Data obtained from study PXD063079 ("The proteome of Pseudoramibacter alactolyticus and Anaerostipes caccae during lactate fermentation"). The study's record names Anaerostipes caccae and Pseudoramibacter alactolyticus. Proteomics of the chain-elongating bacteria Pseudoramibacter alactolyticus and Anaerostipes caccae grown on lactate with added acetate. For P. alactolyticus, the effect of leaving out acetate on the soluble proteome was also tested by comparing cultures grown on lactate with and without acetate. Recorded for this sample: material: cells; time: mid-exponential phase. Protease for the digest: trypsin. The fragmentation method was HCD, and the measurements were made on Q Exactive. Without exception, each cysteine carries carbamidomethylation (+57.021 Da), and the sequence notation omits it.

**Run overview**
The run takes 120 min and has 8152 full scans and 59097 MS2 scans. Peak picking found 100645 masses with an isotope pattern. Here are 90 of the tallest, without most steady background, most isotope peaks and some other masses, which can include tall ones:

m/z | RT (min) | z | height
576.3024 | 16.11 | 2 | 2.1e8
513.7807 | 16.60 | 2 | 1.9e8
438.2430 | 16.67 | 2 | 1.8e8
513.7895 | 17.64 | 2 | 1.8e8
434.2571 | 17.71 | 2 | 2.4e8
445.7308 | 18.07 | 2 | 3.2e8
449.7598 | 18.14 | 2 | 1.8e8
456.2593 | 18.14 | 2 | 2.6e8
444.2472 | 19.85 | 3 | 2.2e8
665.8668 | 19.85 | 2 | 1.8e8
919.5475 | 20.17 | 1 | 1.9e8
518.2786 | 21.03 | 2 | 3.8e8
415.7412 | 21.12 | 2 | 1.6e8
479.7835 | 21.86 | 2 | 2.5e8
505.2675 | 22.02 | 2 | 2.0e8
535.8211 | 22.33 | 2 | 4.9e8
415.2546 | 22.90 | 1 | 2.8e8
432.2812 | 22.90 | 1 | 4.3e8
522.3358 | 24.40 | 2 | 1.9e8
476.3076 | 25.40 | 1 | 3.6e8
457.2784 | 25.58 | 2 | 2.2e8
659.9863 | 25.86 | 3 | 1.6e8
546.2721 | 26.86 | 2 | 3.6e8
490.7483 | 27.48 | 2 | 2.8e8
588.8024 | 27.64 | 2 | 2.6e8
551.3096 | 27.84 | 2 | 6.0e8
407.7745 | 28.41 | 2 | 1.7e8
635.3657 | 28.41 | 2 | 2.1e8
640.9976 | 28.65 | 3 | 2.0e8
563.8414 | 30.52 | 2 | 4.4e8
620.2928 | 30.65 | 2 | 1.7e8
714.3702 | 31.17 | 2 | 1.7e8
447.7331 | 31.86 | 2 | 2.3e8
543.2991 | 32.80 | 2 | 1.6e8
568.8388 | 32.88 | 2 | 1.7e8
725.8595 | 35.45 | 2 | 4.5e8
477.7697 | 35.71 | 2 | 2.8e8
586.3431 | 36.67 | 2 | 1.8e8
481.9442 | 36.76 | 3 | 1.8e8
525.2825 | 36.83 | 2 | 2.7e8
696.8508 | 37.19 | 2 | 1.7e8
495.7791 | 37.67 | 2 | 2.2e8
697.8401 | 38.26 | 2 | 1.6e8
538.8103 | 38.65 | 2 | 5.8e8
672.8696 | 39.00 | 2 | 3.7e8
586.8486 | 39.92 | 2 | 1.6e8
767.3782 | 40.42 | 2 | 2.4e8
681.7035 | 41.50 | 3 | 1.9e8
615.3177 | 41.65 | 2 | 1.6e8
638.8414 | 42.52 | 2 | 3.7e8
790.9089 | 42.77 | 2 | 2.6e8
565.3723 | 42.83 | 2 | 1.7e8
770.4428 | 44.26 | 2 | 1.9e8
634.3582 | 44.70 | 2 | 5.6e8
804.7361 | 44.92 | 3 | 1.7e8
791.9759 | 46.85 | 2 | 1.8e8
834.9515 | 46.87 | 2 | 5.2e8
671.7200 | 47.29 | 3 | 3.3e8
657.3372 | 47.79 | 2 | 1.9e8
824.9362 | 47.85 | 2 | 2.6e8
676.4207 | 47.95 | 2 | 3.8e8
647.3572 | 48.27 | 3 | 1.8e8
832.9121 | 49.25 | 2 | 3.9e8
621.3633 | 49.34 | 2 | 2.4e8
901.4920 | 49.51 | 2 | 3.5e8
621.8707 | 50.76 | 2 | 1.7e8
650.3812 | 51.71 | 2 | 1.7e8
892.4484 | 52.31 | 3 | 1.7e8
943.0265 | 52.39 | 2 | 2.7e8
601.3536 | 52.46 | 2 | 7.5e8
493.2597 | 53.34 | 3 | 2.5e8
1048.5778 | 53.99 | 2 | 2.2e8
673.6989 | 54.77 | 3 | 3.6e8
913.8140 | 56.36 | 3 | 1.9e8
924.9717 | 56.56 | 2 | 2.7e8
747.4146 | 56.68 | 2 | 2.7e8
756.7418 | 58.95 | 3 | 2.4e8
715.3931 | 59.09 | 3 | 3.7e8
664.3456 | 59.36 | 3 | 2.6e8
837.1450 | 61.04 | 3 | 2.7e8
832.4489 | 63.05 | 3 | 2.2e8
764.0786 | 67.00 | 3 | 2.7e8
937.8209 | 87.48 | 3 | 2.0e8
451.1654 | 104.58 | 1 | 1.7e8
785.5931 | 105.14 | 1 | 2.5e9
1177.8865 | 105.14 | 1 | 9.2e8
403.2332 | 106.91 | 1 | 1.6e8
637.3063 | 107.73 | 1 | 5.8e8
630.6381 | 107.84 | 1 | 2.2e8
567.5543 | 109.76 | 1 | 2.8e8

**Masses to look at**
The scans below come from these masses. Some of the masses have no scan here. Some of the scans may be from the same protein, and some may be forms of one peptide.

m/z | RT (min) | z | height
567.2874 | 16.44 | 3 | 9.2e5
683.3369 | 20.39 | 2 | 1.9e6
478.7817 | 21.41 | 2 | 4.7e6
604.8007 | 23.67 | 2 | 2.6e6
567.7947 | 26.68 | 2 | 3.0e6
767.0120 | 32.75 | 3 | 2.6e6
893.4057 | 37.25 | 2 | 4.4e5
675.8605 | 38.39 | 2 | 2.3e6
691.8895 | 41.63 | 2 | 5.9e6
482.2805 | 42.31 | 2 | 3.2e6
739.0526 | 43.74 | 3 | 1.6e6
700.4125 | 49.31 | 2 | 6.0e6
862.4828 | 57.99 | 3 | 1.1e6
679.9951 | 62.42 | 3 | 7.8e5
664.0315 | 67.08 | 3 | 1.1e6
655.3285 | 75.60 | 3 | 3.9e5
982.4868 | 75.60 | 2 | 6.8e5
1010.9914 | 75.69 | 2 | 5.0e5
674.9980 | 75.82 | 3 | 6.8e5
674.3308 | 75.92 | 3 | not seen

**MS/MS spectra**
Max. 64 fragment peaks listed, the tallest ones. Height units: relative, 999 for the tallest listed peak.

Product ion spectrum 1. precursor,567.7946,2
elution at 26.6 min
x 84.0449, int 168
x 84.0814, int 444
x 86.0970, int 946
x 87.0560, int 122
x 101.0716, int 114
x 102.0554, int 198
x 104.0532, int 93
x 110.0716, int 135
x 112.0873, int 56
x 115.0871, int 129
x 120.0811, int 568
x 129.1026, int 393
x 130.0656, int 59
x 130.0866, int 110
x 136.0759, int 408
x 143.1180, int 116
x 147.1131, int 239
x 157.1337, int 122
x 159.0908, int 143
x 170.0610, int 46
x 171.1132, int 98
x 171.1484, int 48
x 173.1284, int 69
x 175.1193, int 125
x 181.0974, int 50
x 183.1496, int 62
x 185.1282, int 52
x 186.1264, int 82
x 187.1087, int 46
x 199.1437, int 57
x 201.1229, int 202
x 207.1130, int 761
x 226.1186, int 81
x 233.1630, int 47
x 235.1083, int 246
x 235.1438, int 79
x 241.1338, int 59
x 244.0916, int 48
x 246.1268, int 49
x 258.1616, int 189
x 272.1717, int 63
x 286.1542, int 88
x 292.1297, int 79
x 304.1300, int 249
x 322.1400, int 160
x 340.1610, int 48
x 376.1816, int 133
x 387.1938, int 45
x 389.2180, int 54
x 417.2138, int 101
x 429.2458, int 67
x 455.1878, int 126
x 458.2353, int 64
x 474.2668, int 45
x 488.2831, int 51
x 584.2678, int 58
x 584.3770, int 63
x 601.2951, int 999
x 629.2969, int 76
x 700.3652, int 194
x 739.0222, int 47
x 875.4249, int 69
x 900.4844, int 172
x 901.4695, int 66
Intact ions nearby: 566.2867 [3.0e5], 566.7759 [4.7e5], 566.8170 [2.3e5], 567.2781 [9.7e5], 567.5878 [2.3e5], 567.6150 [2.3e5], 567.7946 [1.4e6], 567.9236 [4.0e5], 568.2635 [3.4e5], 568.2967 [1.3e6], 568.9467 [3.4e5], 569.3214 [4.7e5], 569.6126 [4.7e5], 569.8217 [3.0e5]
Assignments:
y1: 147.1131
y3: 376.1816
y5: 601.2951
y6: 700.3652
y8: 900.4844
b2: 235.1083
b3: 322.1400
y1-H2O: 129.1026
y1-NH3: 130.0866
y5-NH3: 584.2678
b3-H2O: 304.1300
b4-H2O: 417.2138
a2: 207.1130
internal SL-CO: 173.1284
internal SL: 201.1229
internal PQ: 226.1186
internal PQN: 340.1610
internal PQND: 455.1878
immonium Q-NH3: 84.0449
immonium K-NH3: 84.0814
immonium L/I: 86.0970
immonium N: 87.0560
immonium Q: 101.0716
immonium F: 120.0811
Putative peptide: SFSLVPQNDK
Probability: 0.99
Source protein: Alanine--tRNA ligase (alaS, B0MDQ1, Anaerostipes caccae)

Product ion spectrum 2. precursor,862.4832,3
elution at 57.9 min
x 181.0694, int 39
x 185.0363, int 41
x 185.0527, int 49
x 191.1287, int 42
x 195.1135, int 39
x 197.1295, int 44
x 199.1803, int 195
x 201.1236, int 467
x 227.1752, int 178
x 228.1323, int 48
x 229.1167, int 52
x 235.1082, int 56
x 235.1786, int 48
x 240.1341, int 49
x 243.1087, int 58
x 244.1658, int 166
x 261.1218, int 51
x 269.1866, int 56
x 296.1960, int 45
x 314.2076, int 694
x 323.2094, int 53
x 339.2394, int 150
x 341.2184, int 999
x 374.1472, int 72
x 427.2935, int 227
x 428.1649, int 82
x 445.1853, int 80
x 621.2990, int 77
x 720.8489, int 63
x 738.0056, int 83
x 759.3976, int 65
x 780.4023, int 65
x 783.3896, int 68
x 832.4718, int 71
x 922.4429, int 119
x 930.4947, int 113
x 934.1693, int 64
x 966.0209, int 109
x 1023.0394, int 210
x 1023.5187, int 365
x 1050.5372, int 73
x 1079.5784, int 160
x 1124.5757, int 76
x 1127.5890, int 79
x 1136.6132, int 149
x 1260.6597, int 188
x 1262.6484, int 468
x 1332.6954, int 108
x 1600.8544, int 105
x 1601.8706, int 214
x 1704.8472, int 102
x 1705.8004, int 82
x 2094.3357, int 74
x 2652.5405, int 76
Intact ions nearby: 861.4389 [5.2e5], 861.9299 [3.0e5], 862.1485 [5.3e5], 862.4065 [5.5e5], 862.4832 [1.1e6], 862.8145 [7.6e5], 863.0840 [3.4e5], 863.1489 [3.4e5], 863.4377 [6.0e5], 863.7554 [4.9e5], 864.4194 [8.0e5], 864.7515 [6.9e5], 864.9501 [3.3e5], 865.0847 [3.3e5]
Assignments:
y2: 244.1658
y3: 341.2184
y11: 1262.6484
y14: 1600.8544
y17 2+: 930.4947
y18 2+: 966.0209
y19 2+: 1023.0394
y20 2+: 1079.5784
b2: 201.1236
b3: 314.2076
b4: 427.2935
y3-H2O: 323.2094
y21-NH3 2+: 1127.5890
b3-H2O: 296.1960
internal PP: 195.1135
internal VP: 197.1295
internal LL-CO: 199.1803
internal LL: 227.1752
internal NAG: 243.1087
internal PLK: 339.2394
y14 13C: 1601.8706
Putative peptide: SLLLINAGMAPLKPYFTGQEVPPK as its M+1 isotope
Probability: 0.90
Source protein: Alanine--tRNA ligase (alaS, B0MDQ1, Anaerostipes caccae)

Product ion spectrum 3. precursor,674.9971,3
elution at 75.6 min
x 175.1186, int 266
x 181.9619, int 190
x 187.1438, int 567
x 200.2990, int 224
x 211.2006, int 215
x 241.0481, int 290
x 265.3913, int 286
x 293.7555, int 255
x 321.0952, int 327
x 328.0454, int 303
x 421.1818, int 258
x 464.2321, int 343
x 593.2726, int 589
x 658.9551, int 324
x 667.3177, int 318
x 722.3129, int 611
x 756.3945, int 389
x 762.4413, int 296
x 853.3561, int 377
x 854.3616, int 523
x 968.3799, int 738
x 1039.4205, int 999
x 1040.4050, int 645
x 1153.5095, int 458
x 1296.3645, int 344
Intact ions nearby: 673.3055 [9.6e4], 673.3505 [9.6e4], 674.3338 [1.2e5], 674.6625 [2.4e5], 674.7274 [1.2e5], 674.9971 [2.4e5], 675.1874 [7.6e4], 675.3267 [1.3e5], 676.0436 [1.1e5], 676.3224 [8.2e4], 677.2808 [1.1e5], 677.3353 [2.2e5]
Assignments:
y1: 175.1186
y4: 464.2321
y5: 593.2726
y6: 722.3129
y7: 853.3561
y8: 968.3799
y9: 1039.4205
b7: 756.3945
a2: 187.1438
y7 13C: 854.3616
Putative peptide: TIDQGLQILADMEEAMSR as its M+2 isotope
Probability: 0.90
Source protein: Alanine--tRNA ligase (alaS, B0MDQ1, Anaerostipes caccae)

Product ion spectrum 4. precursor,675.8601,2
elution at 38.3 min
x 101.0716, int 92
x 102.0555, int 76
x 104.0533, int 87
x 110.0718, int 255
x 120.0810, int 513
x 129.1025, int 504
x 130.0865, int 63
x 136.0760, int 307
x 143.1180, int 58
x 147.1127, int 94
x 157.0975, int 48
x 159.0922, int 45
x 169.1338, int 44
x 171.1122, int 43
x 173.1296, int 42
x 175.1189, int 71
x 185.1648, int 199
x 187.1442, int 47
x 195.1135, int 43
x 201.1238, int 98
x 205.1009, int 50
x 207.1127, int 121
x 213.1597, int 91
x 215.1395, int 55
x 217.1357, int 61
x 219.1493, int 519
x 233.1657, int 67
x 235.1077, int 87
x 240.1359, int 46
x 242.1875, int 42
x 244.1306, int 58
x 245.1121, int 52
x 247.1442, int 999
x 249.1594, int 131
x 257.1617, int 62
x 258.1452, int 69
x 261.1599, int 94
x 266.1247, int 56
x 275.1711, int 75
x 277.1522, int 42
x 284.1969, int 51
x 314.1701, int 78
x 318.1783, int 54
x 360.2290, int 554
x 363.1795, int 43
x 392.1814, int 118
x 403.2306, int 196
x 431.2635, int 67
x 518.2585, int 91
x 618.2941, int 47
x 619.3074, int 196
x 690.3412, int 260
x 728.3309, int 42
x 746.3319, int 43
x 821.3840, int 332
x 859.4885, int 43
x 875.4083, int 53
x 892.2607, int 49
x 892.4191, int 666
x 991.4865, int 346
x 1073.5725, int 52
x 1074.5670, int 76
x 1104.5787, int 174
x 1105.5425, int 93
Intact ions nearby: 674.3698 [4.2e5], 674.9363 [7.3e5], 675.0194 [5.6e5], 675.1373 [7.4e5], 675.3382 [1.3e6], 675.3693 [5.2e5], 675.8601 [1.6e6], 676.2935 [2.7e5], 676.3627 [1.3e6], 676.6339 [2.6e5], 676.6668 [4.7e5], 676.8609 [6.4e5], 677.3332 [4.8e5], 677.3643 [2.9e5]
Assignments:
y1: 147.1127
y2: 275.1711
y4: 403.2306
y5: 518.2585
y6: 619.3074
y7: 690.3412
y8: 821.3840
y9: 892.4191
y10: 991.4865
y11: 1104.5787
b2: 247.1442
b3: 360.2290
y1-H2O: 129.1025
y1-NH3: 130.0865
y2-H2O: 257.1617
y2-NH3: 258.1452
a2: 219.1493
internal VA-CO: 143.1180
internal VA: 171.1122
internal LV-CO: 185.1648
internal LV: 213.1597
internal FL-CO: 233.1657
internal FL: 261.1599
internal LVA: 284.1969
internal FLVA: 431.2635
immonium Q: 101.0716
immonium M: 104.0533
immonium F: 120.0810
Putative peptide: VFLVAMATDGAQK
Probability: 0.99
Source protein: Alanine--tRNA ligase (alaS, B0MDQ1, Anaerostipes caccae)

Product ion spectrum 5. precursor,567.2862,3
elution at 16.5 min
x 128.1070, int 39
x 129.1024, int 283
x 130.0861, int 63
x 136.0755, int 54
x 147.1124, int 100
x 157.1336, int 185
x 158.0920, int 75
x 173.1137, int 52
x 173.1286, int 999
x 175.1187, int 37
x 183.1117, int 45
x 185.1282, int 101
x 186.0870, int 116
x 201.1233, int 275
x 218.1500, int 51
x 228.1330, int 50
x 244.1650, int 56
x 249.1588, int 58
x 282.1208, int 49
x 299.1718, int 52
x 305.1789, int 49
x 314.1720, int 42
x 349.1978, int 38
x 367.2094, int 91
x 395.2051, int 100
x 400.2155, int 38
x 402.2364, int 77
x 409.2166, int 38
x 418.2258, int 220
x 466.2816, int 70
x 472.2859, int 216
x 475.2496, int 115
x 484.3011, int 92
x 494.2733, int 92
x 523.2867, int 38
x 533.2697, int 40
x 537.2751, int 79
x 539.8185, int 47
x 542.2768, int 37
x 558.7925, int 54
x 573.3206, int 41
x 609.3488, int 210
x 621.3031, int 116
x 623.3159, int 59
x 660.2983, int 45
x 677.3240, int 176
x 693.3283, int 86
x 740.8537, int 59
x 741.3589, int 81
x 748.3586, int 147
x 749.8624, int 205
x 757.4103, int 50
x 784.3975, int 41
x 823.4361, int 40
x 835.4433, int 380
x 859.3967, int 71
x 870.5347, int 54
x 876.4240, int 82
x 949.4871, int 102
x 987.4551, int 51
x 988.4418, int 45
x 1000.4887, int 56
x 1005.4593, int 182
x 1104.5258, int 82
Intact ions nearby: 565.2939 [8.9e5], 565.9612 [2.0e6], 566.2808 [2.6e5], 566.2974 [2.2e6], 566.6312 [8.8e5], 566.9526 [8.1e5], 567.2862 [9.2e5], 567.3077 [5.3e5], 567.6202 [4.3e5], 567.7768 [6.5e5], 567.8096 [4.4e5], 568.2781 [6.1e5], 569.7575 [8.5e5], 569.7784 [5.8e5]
Assignments:
y1: 147.1124
y2: 218.1500
y5: 533.2697
y7: 677.3240
y8: 748.3586
y9: 876.4240
y10: 1005.4593
y11: 1104.5258
y12 2+: 621.3031
y14 2+: 693.3283
y15 2+: 749.8624
b2: 201.1233
b8: 823.4361
b15 2+: 741.3589
y1-H2O: 129.1024
y1-NH3: 130.0861
y7-NH3: 660.2983
y9-NH3: 859.3967
y10-H2O: 987.4551
y10-NH3: 988.4418
y15-H2O 2+: 740.8537
b2-H2O: 183.1117
a2: 173.1286
internal NA-CO: 158.0920
internal NA: 186.0870
internal GSH: 282.1208
internal LGSH: 395.2051
Putative peptide: TVLGSHVEQAGSSNNAK as its M+1 isotope
Probability: 0.99
Source protein: Alanine--tRNA ligase (alaS, B0MDQ1, Anaerostipes caccae)

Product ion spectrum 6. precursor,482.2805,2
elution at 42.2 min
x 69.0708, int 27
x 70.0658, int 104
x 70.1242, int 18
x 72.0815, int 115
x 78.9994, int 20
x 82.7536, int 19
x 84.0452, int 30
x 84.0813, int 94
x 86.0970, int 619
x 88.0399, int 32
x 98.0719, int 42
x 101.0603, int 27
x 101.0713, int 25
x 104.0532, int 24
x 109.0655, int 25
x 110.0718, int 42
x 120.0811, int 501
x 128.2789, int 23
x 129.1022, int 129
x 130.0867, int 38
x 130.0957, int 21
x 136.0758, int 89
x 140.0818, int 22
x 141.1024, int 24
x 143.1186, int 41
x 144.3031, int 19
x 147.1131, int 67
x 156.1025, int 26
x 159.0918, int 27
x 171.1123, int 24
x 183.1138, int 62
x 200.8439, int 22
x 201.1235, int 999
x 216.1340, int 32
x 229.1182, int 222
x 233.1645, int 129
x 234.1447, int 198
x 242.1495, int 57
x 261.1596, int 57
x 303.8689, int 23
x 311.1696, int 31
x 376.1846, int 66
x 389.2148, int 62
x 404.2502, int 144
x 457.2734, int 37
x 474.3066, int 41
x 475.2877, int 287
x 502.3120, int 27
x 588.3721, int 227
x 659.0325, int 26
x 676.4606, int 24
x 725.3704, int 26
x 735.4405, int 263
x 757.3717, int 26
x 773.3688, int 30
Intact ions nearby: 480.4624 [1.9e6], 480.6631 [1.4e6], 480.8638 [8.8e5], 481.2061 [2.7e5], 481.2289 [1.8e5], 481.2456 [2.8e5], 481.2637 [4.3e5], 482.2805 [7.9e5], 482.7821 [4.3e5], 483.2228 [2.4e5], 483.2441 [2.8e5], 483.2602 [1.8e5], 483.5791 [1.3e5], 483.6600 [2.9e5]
Assignments:
y1: 147.1131
y2: 234.1447
y4: 404.2502
y5: 475.2877
y6: 588.3721
y7: 735.4405
b2: 229.1182
b3: 376.1846
y1-H2O: 129.1022
y1-NH3: 130.0867
y2-H2O: 216.1340
y5-H2O: 457.2734
a1: 88.0399
a2: 201.1235
internal GL-CO: 143.1186
internal GL: 171.1123
internal LF-CO: 233.1645
internal LAG: 242.1495
internal LF: 261.1596
immonium K-NH3: 84.0813
immonium L/I: 86.0970
immonium F: 120.0811
Putative peptide: DLFLAGLSK
Probability: 0.99
Source protein: Alanine--tRNA ligase (alaS, B0MDQ1, Anaerostipes caccae)

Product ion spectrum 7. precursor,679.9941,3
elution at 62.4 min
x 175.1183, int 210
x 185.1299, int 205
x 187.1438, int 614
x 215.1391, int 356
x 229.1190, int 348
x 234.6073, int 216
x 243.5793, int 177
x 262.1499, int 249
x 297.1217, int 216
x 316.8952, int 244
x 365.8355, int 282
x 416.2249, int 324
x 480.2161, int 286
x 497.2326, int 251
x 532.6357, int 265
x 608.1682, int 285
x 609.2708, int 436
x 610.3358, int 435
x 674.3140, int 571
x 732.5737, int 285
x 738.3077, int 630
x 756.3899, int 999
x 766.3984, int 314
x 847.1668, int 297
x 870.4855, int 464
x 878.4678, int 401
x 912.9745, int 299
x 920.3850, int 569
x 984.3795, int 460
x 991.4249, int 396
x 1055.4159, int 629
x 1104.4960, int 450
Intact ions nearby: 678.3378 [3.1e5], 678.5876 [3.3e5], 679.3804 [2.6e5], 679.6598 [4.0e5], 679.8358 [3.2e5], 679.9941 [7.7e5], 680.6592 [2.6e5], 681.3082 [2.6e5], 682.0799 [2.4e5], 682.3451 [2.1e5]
Assignments:
y1: 175.1183
y2: 262.1499
y4: 480.2161
y5: 609.2708
y6: 738.3077
y8: 984.3795
y9: 1055.4159
b2: 215.1391
b7: 756.3899
y4-CH4SO: 416.2249
y6-CH4SO: 674.3140
y10-CH4SO: 1104.4960
b5-H2O: 497.2326
a2: 187.1438
internal LA: 185.1299
internal ID: 229.1190
Putative peptide: TIDQGLQILADMEEAM(+15.99)SR as its M+1 isotope
Probability: 0.99
Source protein: Alanine--tRNA ligase (alaS, B0MDQ1, Anaerostipes caccae)

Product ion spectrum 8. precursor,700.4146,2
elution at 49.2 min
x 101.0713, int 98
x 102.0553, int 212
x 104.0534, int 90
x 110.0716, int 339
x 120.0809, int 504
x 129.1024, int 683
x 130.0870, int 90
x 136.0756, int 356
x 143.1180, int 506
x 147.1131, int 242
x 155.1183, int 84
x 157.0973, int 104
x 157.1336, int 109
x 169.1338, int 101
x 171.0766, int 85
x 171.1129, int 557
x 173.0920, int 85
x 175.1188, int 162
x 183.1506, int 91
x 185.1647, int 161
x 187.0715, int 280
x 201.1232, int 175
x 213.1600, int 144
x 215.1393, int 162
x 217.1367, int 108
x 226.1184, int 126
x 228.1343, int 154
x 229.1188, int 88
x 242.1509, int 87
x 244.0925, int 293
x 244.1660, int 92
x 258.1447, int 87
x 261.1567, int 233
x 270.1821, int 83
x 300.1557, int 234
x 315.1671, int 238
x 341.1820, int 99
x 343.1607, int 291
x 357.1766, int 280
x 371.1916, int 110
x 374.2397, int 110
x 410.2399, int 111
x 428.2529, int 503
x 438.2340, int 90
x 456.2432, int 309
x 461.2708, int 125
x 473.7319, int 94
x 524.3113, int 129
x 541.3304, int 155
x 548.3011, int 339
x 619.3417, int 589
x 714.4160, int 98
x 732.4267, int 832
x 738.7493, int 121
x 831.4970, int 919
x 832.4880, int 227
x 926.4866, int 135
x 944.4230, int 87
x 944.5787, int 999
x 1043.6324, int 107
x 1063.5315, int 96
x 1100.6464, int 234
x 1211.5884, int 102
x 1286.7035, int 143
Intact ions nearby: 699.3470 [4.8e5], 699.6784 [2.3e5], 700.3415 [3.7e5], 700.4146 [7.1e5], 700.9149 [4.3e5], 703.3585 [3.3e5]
Assignments:
y1: 147.1131
y3: 261.1567
y4: 374.2397
y5: 461.2708
y6: 548.3011
y7: 619.3417
y8: 732.4267
y9: 831.4970
y10: 944.5787
b2: 171.1129
b3: 300.1557
b4: 357.1766
b5: 456.2432
y1-H2O: 129.1024
y1-NH3: 130.0870
y8-H2O: 714.4160
b5-H2O: 438.2340
a2: 143.1180
a5: 428.2529
internal GV: 157.0973
internal VI-CO: 185.1647
internal GE: 187.0715
internal SL: 201.1232
internal VI: 213.1600
internal LGG: 228.1343
internal GEG: 244.0925
internal SLG: 258.1447
internal GVI: 270.1821
internal SLGG: 315.1671
internal GEGV: 343.1607
immonium E: 102.0553
Putative peptide: LGEGVIVLASSLGGK
Probability: 0.99
Source protein: Alanine--tRNA ligase (alaS, B0MDQ1, Anaerostipes caccae)

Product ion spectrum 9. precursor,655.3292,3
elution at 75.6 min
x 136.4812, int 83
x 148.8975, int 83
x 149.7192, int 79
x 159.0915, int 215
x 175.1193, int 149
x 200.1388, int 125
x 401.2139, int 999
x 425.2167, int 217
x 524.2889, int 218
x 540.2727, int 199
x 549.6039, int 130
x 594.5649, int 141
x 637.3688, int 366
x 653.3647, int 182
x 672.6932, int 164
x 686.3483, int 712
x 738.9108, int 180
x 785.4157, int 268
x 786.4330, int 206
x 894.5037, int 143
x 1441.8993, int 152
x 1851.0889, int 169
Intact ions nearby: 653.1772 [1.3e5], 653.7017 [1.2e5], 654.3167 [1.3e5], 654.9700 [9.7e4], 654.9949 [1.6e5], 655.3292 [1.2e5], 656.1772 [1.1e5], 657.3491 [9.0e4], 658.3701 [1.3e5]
Assignments:
y1: 175.1193
y3: 401.2139
y6: 686.3483
y7: 785.4157
immonium W: 159.0915
Putative peptide: WSWEFLTEVVGLDPER as its M+1 isotope
Probability: 0.90
Source protein: Alanine--tRNA ligase (alaS, B0MDQ1, Anaerostipes caccae)

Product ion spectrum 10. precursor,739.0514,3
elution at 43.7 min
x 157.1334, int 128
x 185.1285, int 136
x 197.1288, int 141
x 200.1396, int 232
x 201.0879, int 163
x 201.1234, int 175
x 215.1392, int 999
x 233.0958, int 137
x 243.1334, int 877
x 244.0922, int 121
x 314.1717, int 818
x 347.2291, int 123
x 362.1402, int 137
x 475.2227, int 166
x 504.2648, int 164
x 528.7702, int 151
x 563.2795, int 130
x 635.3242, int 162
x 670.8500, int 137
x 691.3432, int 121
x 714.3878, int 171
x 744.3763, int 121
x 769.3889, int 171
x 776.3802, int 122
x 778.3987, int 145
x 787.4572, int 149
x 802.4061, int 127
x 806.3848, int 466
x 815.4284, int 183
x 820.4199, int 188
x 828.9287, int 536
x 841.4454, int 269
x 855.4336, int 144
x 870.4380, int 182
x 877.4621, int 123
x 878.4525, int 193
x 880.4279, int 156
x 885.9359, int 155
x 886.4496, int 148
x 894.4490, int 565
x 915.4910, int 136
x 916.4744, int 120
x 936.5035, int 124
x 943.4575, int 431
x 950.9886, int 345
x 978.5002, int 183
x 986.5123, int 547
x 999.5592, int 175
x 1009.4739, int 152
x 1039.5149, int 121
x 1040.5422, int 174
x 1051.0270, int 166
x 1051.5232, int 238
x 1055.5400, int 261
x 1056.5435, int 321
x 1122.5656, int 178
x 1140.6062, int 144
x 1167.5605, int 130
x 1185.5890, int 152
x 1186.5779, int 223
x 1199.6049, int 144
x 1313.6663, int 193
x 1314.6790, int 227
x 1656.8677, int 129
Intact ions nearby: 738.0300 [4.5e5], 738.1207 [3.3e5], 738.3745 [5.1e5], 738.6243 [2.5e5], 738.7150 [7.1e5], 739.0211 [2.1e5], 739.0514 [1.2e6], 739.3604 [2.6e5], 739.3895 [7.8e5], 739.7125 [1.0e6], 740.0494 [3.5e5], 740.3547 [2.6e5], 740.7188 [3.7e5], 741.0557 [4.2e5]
Assignments:
y3: 347.2291
y7: 806.3848
y8: 943.4575
y9: 1056.5435
y9 2+: 528.7702
y10: 1185.5890
y11: 1313.6663
y13 2+: 778.3987
y14: 1656.8677
y14 2+: 828.9287
y15 2+: 894.4490
y16 2+: 950.9886
y17 2+: 986.5123
y18 2+: 1051.0270
b2: 243.1334
b3: 314.1717
y9-NH3: 1039.5149
y10-H2O: 1167.5605
y13-H2O 2+: 769.3889
y14-NH3 2+: 820.4199
y15-NH3 2+: 885.9359
b10-H2O: 1140.6062
a2: 215.1392
internal AL-CO: 157.1334
internal AL: 185.1285
internal EA: 201.0879
internal SL: 201.1234
internal MT: 233.0958
internal EN: 244.0922
internal MTE: 362.1402
internal LMTE: 475.2227
y18 2+ 13C: 1051.5232
y11 13C: 1314.6790
Putative peptide: LEALMTELKELHSENESLK as its M+1 isotope
Probability: 0.99
Source protein: Alanine--tRNA ligase (alaS, B0MDQ1, Anaerostipes caccae)

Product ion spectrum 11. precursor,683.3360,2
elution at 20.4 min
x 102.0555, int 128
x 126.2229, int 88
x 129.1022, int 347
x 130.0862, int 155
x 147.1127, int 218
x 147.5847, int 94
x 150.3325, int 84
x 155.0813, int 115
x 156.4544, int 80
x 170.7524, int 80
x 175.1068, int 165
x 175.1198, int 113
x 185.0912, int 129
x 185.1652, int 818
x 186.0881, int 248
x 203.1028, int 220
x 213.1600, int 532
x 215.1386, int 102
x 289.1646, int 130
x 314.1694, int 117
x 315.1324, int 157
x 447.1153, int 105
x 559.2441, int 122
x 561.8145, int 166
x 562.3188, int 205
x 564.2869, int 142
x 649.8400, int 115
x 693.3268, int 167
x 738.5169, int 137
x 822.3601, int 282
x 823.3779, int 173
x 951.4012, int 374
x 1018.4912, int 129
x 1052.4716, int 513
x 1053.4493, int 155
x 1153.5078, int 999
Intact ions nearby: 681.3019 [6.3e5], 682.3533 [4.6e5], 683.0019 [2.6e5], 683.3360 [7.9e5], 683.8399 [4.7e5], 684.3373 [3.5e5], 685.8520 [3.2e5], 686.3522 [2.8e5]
Assignments:
y1: 175.1198
y2: 289.1646
y4: 564.2869
y5: 693.3268
y6: 822.3601
y7: 951.4012
y8: 1052.4716
y9: 1153.5078
b2: 213.1600
a2: 185.1652
internal TT-CO: 175.1068
internal TT-H2O: 185.0912
internal TT: 203.1028
internal LT: 215.1386
immonium E: 102.0555
Putative peptide: VLTTEEEQFNR
Probability: 0.99
Source protein: Alanine--tRNA ligase (alaS, B0MDQ1, Anaerostipes caccae)

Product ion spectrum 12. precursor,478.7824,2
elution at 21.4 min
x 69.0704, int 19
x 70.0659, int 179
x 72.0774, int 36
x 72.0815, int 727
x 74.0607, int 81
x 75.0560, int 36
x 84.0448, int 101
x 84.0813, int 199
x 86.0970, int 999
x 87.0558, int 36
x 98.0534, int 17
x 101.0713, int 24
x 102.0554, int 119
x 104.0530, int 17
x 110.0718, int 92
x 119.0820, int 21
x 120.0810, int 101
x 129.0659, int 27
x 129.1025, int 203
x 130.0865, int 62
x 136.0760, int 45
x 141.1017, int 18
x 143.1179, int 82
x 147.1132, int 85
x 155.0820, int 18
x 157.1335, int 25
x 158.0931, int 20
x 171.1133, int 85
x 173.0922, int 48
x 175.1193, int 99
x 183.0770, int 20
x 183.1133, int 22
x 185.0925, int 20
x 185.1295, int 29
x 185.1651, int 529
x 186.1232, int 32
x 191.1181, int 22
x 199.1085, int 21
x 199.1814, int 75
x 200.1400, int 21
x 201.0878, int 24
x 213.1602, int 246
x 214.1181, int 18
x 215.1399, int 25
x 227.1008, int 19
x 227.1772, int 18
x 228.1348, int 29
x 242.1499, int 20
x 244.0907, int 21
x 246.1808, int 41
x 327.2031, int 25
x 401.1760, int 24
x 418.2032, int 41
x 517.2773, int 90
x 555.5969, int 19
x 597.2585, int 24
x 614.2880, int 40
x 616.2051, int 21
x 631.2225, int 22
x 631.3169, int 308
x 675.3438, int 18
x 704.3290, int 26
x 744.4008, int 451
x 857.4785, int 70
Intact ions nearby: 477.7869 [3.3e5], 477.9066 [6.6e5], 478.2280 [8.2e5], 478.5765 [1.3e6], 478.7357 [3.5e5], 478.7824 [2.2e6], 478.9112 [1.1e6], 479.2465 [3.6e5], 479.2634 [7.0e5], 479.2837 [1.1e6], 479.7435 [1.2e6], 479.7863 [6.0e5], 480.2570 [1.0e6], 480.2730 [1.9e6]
Assignments:
y1: 175.1193
y3: 418.2032
y4: 517.2773
y5: 631.3169
y6: 744.4008
y7: 857.4785
b2: 213.1602
y1-NH3: 158.0931
y3-NH3: 401.1760
y5-NH3: 614.2880
a2: 185.1651
internal NV-CO: 186.1232
internal LL-CO: 199.1814
internal LN-CO: 200.1400
internal NV: 214.1181
internal LL: 227.1772
internal LN: 228.1348
internal LNV: 327.2031
immonium V: 72.0815
immonium E-H2O: 84.0448
immonium L/I: 86.0970
immonium N: 87.0558
immonium E: 102.0554
Putative peptide: VLLNVNER
Probability: 0.99
Source protein: Alanine--tRNA ligase (alaS, B0MDQ1, Anaerostipes caccae)

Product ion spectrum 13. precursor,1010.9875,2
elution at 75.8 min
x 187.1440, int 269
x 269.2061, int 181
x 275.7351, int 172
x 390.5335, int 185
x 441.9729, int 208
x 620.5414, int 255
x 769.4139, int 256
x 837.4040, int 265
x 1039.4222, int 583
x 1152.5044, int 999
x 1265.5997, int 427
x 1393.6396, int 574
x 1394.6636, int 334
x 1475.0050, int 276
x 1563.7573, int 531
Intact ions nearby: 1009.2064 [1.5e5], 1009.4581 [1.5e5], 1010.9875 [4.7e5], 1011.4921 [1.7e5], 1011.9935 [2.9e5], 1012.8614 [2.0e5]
Assignments:
y9: 1039.4222
y10: 1152.5044
y11: 1265.5997
y12: 1393.6396
y14: 1563.7573
y15-H2O 2+: 837.4040
a2: 187.1440
Putative peptide: TIDQGLQILADMEEAMSR
Probability: 0.90
Source protein: Alanine--tRNA ligase (alaS, B0MDQ1, Anaerostipes caccae)

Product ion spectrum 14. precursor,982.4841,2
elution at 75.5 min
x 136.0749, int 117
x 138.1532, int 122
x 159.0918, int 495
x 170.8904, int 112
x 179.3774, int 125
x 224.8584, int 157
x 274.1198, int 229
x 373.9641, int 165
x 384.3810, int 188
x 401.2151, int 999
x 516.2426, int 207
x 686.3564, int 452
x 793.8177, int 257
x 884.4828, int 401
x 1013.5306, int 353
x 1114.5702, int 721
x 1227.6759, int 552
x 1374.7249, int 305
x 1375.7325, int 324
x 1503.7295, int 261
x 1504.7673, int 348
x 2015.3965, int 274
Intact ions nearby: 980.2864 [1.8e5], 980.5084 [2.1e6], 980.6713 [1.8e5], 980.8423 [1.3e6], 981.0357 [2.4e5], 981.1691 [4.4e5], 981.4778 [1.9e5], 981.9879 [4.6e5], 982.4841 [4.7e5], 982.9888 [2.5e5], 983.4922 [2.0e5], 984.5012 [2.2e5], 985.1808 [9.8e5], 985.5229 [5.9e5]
Assignments:
y3: 401.2151
y4: 516.2426
y6: 686.3564
y8: 884.4828
y9: 1013.5306
y10: 1114.5702
y11: 1227.6759
y12: 1374.7249
b2: 274.1198
immonium W: 159.0918
y12 13C: 1375.7325
Putative peptide: WSWEFLTEVVGLDPER as its M+1 isotope
Probability: 0.99
Source protein: Alanine--tRNA ligase (alaS, B0MDQ1, Anaerostipes caccae)

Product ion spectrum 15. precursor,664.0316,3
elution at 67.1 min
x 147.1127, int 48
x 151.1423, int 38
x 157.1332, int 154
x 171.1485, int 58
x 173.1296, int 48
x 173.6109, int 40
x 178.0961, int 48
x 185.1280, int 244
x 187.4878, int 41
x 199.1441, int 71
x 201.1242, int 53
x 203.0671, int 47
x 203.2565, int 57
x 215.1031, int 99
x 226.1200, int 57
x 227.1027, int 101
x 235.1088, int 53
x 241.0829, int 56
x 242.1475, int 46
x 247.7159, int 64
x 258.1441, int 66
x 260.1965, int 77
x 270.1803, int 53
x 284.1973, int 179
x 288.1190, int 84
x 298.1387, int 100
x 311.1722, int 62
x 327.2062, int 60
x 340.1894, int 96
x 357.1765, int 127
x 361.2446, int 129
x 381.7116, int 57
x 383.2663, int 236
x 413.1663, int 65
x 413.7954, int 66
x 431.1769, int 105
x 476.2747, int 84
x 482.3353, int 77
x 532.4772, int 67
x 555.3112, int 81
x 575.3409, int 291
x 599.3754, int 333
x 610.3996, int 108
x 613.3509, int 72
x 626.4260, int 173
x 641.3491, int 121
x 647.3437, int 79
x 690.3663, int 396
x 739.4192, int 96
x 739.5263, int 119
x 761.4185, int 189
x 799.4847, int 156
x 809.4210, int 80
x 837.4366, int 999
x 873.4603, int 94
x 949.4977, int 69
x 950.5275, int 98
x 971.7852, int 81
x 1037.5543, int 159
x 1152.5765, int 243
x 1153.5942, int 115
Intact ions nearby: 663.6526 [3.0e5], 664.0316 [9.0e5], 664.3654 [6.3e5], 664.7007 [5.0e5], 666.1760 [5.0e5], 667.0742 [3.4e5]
Assignments:
y1: 147.1127
y2: 260.1965
y3: 361.2446
y4: 476.2747
y5: 575.3409
y6: 690.3663
y7: 837.4366
y8: 950.5275
y9: 1037.5543
y10: 1152.5765
b2: 185.1280
b3: 284.1973
b4: 383.2663
b5: 482.3353
b6: 610.3996
a2: 157.1332
internal VV-CO: 171.1485
internal SI-CO: 173.1296
internal VV: 199.1441
internal SI: 201.1242
internal DS: 203.0671
internal VD: 215.1031
internal AVV: 270.1803
internal VQE: 357.1765
internal EVDS: 431.1769
Putative peptide: LAVVVQEVDSIFDVDTIK
Probability: 0.99
Source protein: Alanine--tRNA ligase (alaS, B0MDQ1, Anaerostipes caccae)

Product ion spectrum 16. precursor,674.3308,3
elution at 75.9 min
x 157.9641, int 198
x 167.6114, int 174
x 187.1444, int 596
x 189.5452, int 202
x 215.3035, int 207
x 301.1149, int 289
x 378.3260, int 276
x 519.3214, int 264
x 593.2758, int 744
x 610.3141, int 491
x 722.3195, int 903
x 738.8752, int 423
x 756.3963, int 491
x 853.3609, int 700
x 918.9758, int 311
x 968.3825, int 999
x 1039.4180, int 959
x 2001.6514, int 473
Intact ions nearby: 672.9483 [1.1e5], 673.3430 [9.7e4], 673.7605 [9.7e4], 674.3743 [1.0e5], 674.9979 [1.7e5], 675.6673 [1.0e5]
Assignments:
y5: 593.2758
y6: 722.3195
y7: 853.3609
y8: 968.3825
y9: 1039.4180
b7: 756.3963
a2: 187.1444
internal DQG: 301.1149
Putative peptide: TIDQGLQILADMEEAMSR
Probability: 0.90
Source protein: Alanine--tRNA ligase (alaS, B0MDQ1, Anaerostipes caccae)

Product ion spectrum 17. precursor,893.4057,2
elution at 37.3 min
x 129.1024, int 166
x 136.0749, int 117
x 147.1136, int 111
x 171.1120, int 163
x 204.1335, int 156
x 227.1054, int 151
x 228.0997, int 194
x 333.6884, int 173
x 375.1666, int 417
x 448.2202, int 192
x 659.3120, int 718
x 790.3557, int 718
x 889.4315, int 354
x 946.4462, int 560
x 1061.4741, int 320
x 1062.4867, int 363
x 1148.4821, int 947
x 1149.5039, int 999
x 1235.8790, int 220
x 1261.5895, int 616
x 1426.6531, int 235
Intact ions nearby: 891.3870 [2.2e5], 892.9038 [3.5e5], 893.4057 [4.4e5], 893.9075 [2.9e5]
Assignments:
y6: 659.3120
y7: 790.3557
y8: 889.4315
y9: 946.4462
y10: 1061.4741
y12: 1261.5895
b3-H2O: 228.0997
b4-H2O: 375.1666
y10 13C: 1062.4867
Putative peptide: SASFMISDGVMPSNEGR as its M+1 isotope
Probability: 0.90
Source protein: Alanine--tRNA ligase (alaS, B0MDQ1, Anaerostipes caccae)

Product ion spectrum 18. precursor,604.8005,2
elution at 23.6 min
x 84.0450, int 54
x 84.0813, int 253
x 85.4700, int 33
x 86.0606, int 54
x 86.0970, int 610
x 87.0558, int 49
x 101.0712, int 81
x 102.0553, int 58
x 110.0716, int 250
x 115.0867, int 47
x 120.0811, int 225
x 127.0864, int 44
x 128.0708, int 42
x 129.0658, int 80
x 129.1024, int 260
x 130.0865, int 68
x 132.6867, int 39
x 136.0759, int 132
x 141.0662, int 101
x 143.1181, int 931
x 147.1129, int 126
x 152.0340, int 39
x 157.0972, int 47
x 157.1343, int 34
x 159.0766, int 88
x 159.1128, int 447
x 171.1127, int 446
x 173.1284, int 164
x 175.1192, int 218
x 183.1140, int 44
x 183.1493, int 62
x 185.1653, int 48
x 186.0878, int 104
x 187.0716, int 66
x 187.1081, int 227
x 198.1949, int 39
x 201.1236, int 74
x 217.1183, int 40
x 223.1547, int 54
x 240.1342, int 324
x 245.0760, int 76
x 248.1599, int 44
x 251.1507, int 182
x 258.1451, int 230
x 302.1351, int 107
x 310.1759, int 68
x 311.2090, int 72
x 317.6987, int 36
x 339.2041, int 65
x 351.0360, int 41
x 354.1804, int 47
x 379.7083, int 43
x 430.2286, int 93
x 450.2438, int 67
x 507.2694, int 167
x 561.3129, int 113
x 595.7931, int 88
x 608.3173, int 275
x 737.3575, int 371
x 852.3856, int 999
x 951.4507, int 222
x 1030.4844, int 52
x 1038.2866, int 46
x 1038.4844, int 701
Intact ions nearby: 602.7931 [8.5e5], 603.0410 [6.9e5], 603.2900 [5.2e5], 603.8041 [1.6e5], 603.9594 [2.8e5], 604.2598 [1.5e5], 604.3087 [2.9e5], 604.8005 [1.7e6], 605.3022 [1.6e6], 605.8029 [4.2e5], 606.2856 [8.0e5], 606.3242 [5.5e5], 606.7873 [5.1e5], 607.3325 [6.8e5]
Assignments:
y1: 175.1192
y3: 450.2438
y4: 507.2694
y5: 608.3173
y6: 737.3575
y7: 852.3856
y8: 951.4507
y9: 1038.4844
b2: 171.1127
b3: 258.1451
b3-H2O: 240.1342
b4-H2O: 339.2041
a2: 143.1181
p-H2O 2+: 595.7931
internal TG-H2O: 141.0662
internal TG: 159.0766
internal SV-CO: 159.1128
internal IS-CO: 173.1284
internal IS-H2O: 183.1140
internal SV: 187.1081
internal IS: 201.1236
internal DE: 245.0760
internal SVD: 302.1351
immonium E-H2O: 84.0450
immonium L/I: 86.0970
immonium Q: 101.0712
immonium E: 102.0553
immonium F: 120.0811
Putative peptide: GISVDETGFQR
Probability: 0.99
Source protein: Alanine--tRNA ligase (alaS, B0MDQ1, Anaerostipes caccae)

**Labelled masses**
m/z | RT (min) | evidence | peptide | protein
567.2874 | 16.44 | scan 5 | TVLGSHVEQAGSSNNAK as its M+1 isotope | alaS
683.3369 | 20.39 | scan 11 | VLTTEEEQFNR | alaS
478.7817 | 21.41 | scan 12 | VLLNVNER | alaS
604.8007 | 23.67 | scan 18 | GISVDETGFQR | alaS
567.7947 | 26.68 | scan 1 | SFSLVPQNDK | alaS
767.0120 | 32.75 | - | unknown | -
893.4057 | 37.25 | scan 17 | SASFMISDGVMPSNEGR as its M+1 isotope | alaS
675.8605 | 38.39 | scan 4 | VFLVAMATDGAQK | alaS
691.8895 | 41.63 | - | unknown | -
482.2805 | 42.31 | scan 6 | DLFLAGLSK | alaS
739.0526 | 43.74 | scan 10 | LEALMTELKELHSENESLK as its M+1 isotope | alaS
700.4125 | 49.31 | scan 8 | LGEGVIVLASSLGGK | alaS
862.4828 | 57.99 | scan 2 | SLLLINAGMAPLKPYFTGQEVPPK as its M+1 isotope | alaS
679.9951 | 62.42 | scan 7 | TIDQGLQILADMEEAM(+15.99)SR as its M+1 isotope | alaS
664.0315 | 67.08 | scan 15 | LAVVVQEVDSIFDVDTIK | alaS
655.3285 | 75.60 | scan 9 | WSWEFLTEVVGLDPER as its M+1 isotope | alaS
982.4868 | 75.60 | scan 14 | WSWEFLTEVVGLDPER as its M+1 isotope | alaS
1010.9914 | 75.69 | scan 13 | TIDQGLQILADMEEAMSR | alaS
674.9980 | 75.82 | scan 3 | TIDQGLQILADMEEAMSR as its M+2 isotope | alaS
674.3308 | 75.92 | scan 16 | TIDQGLQILADMEEAMSR | alaS

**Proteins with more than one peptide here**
- Scans 1, 2, 3, 4, 5, 6, 7, 8, 9, 10, 11, 12, 13, 14, 15, 16, 17 and 18: 14 peptides of Alanine--tRNA ligase (alaS, B0MDQ1, Anaerostipes caccae). These scans cover residues 16-49, 96-111, 221-238, 271-287, 309-317, 340-368, 401-411, 539-546, 567-583, 723-741 and 788-815 of its 868 residues.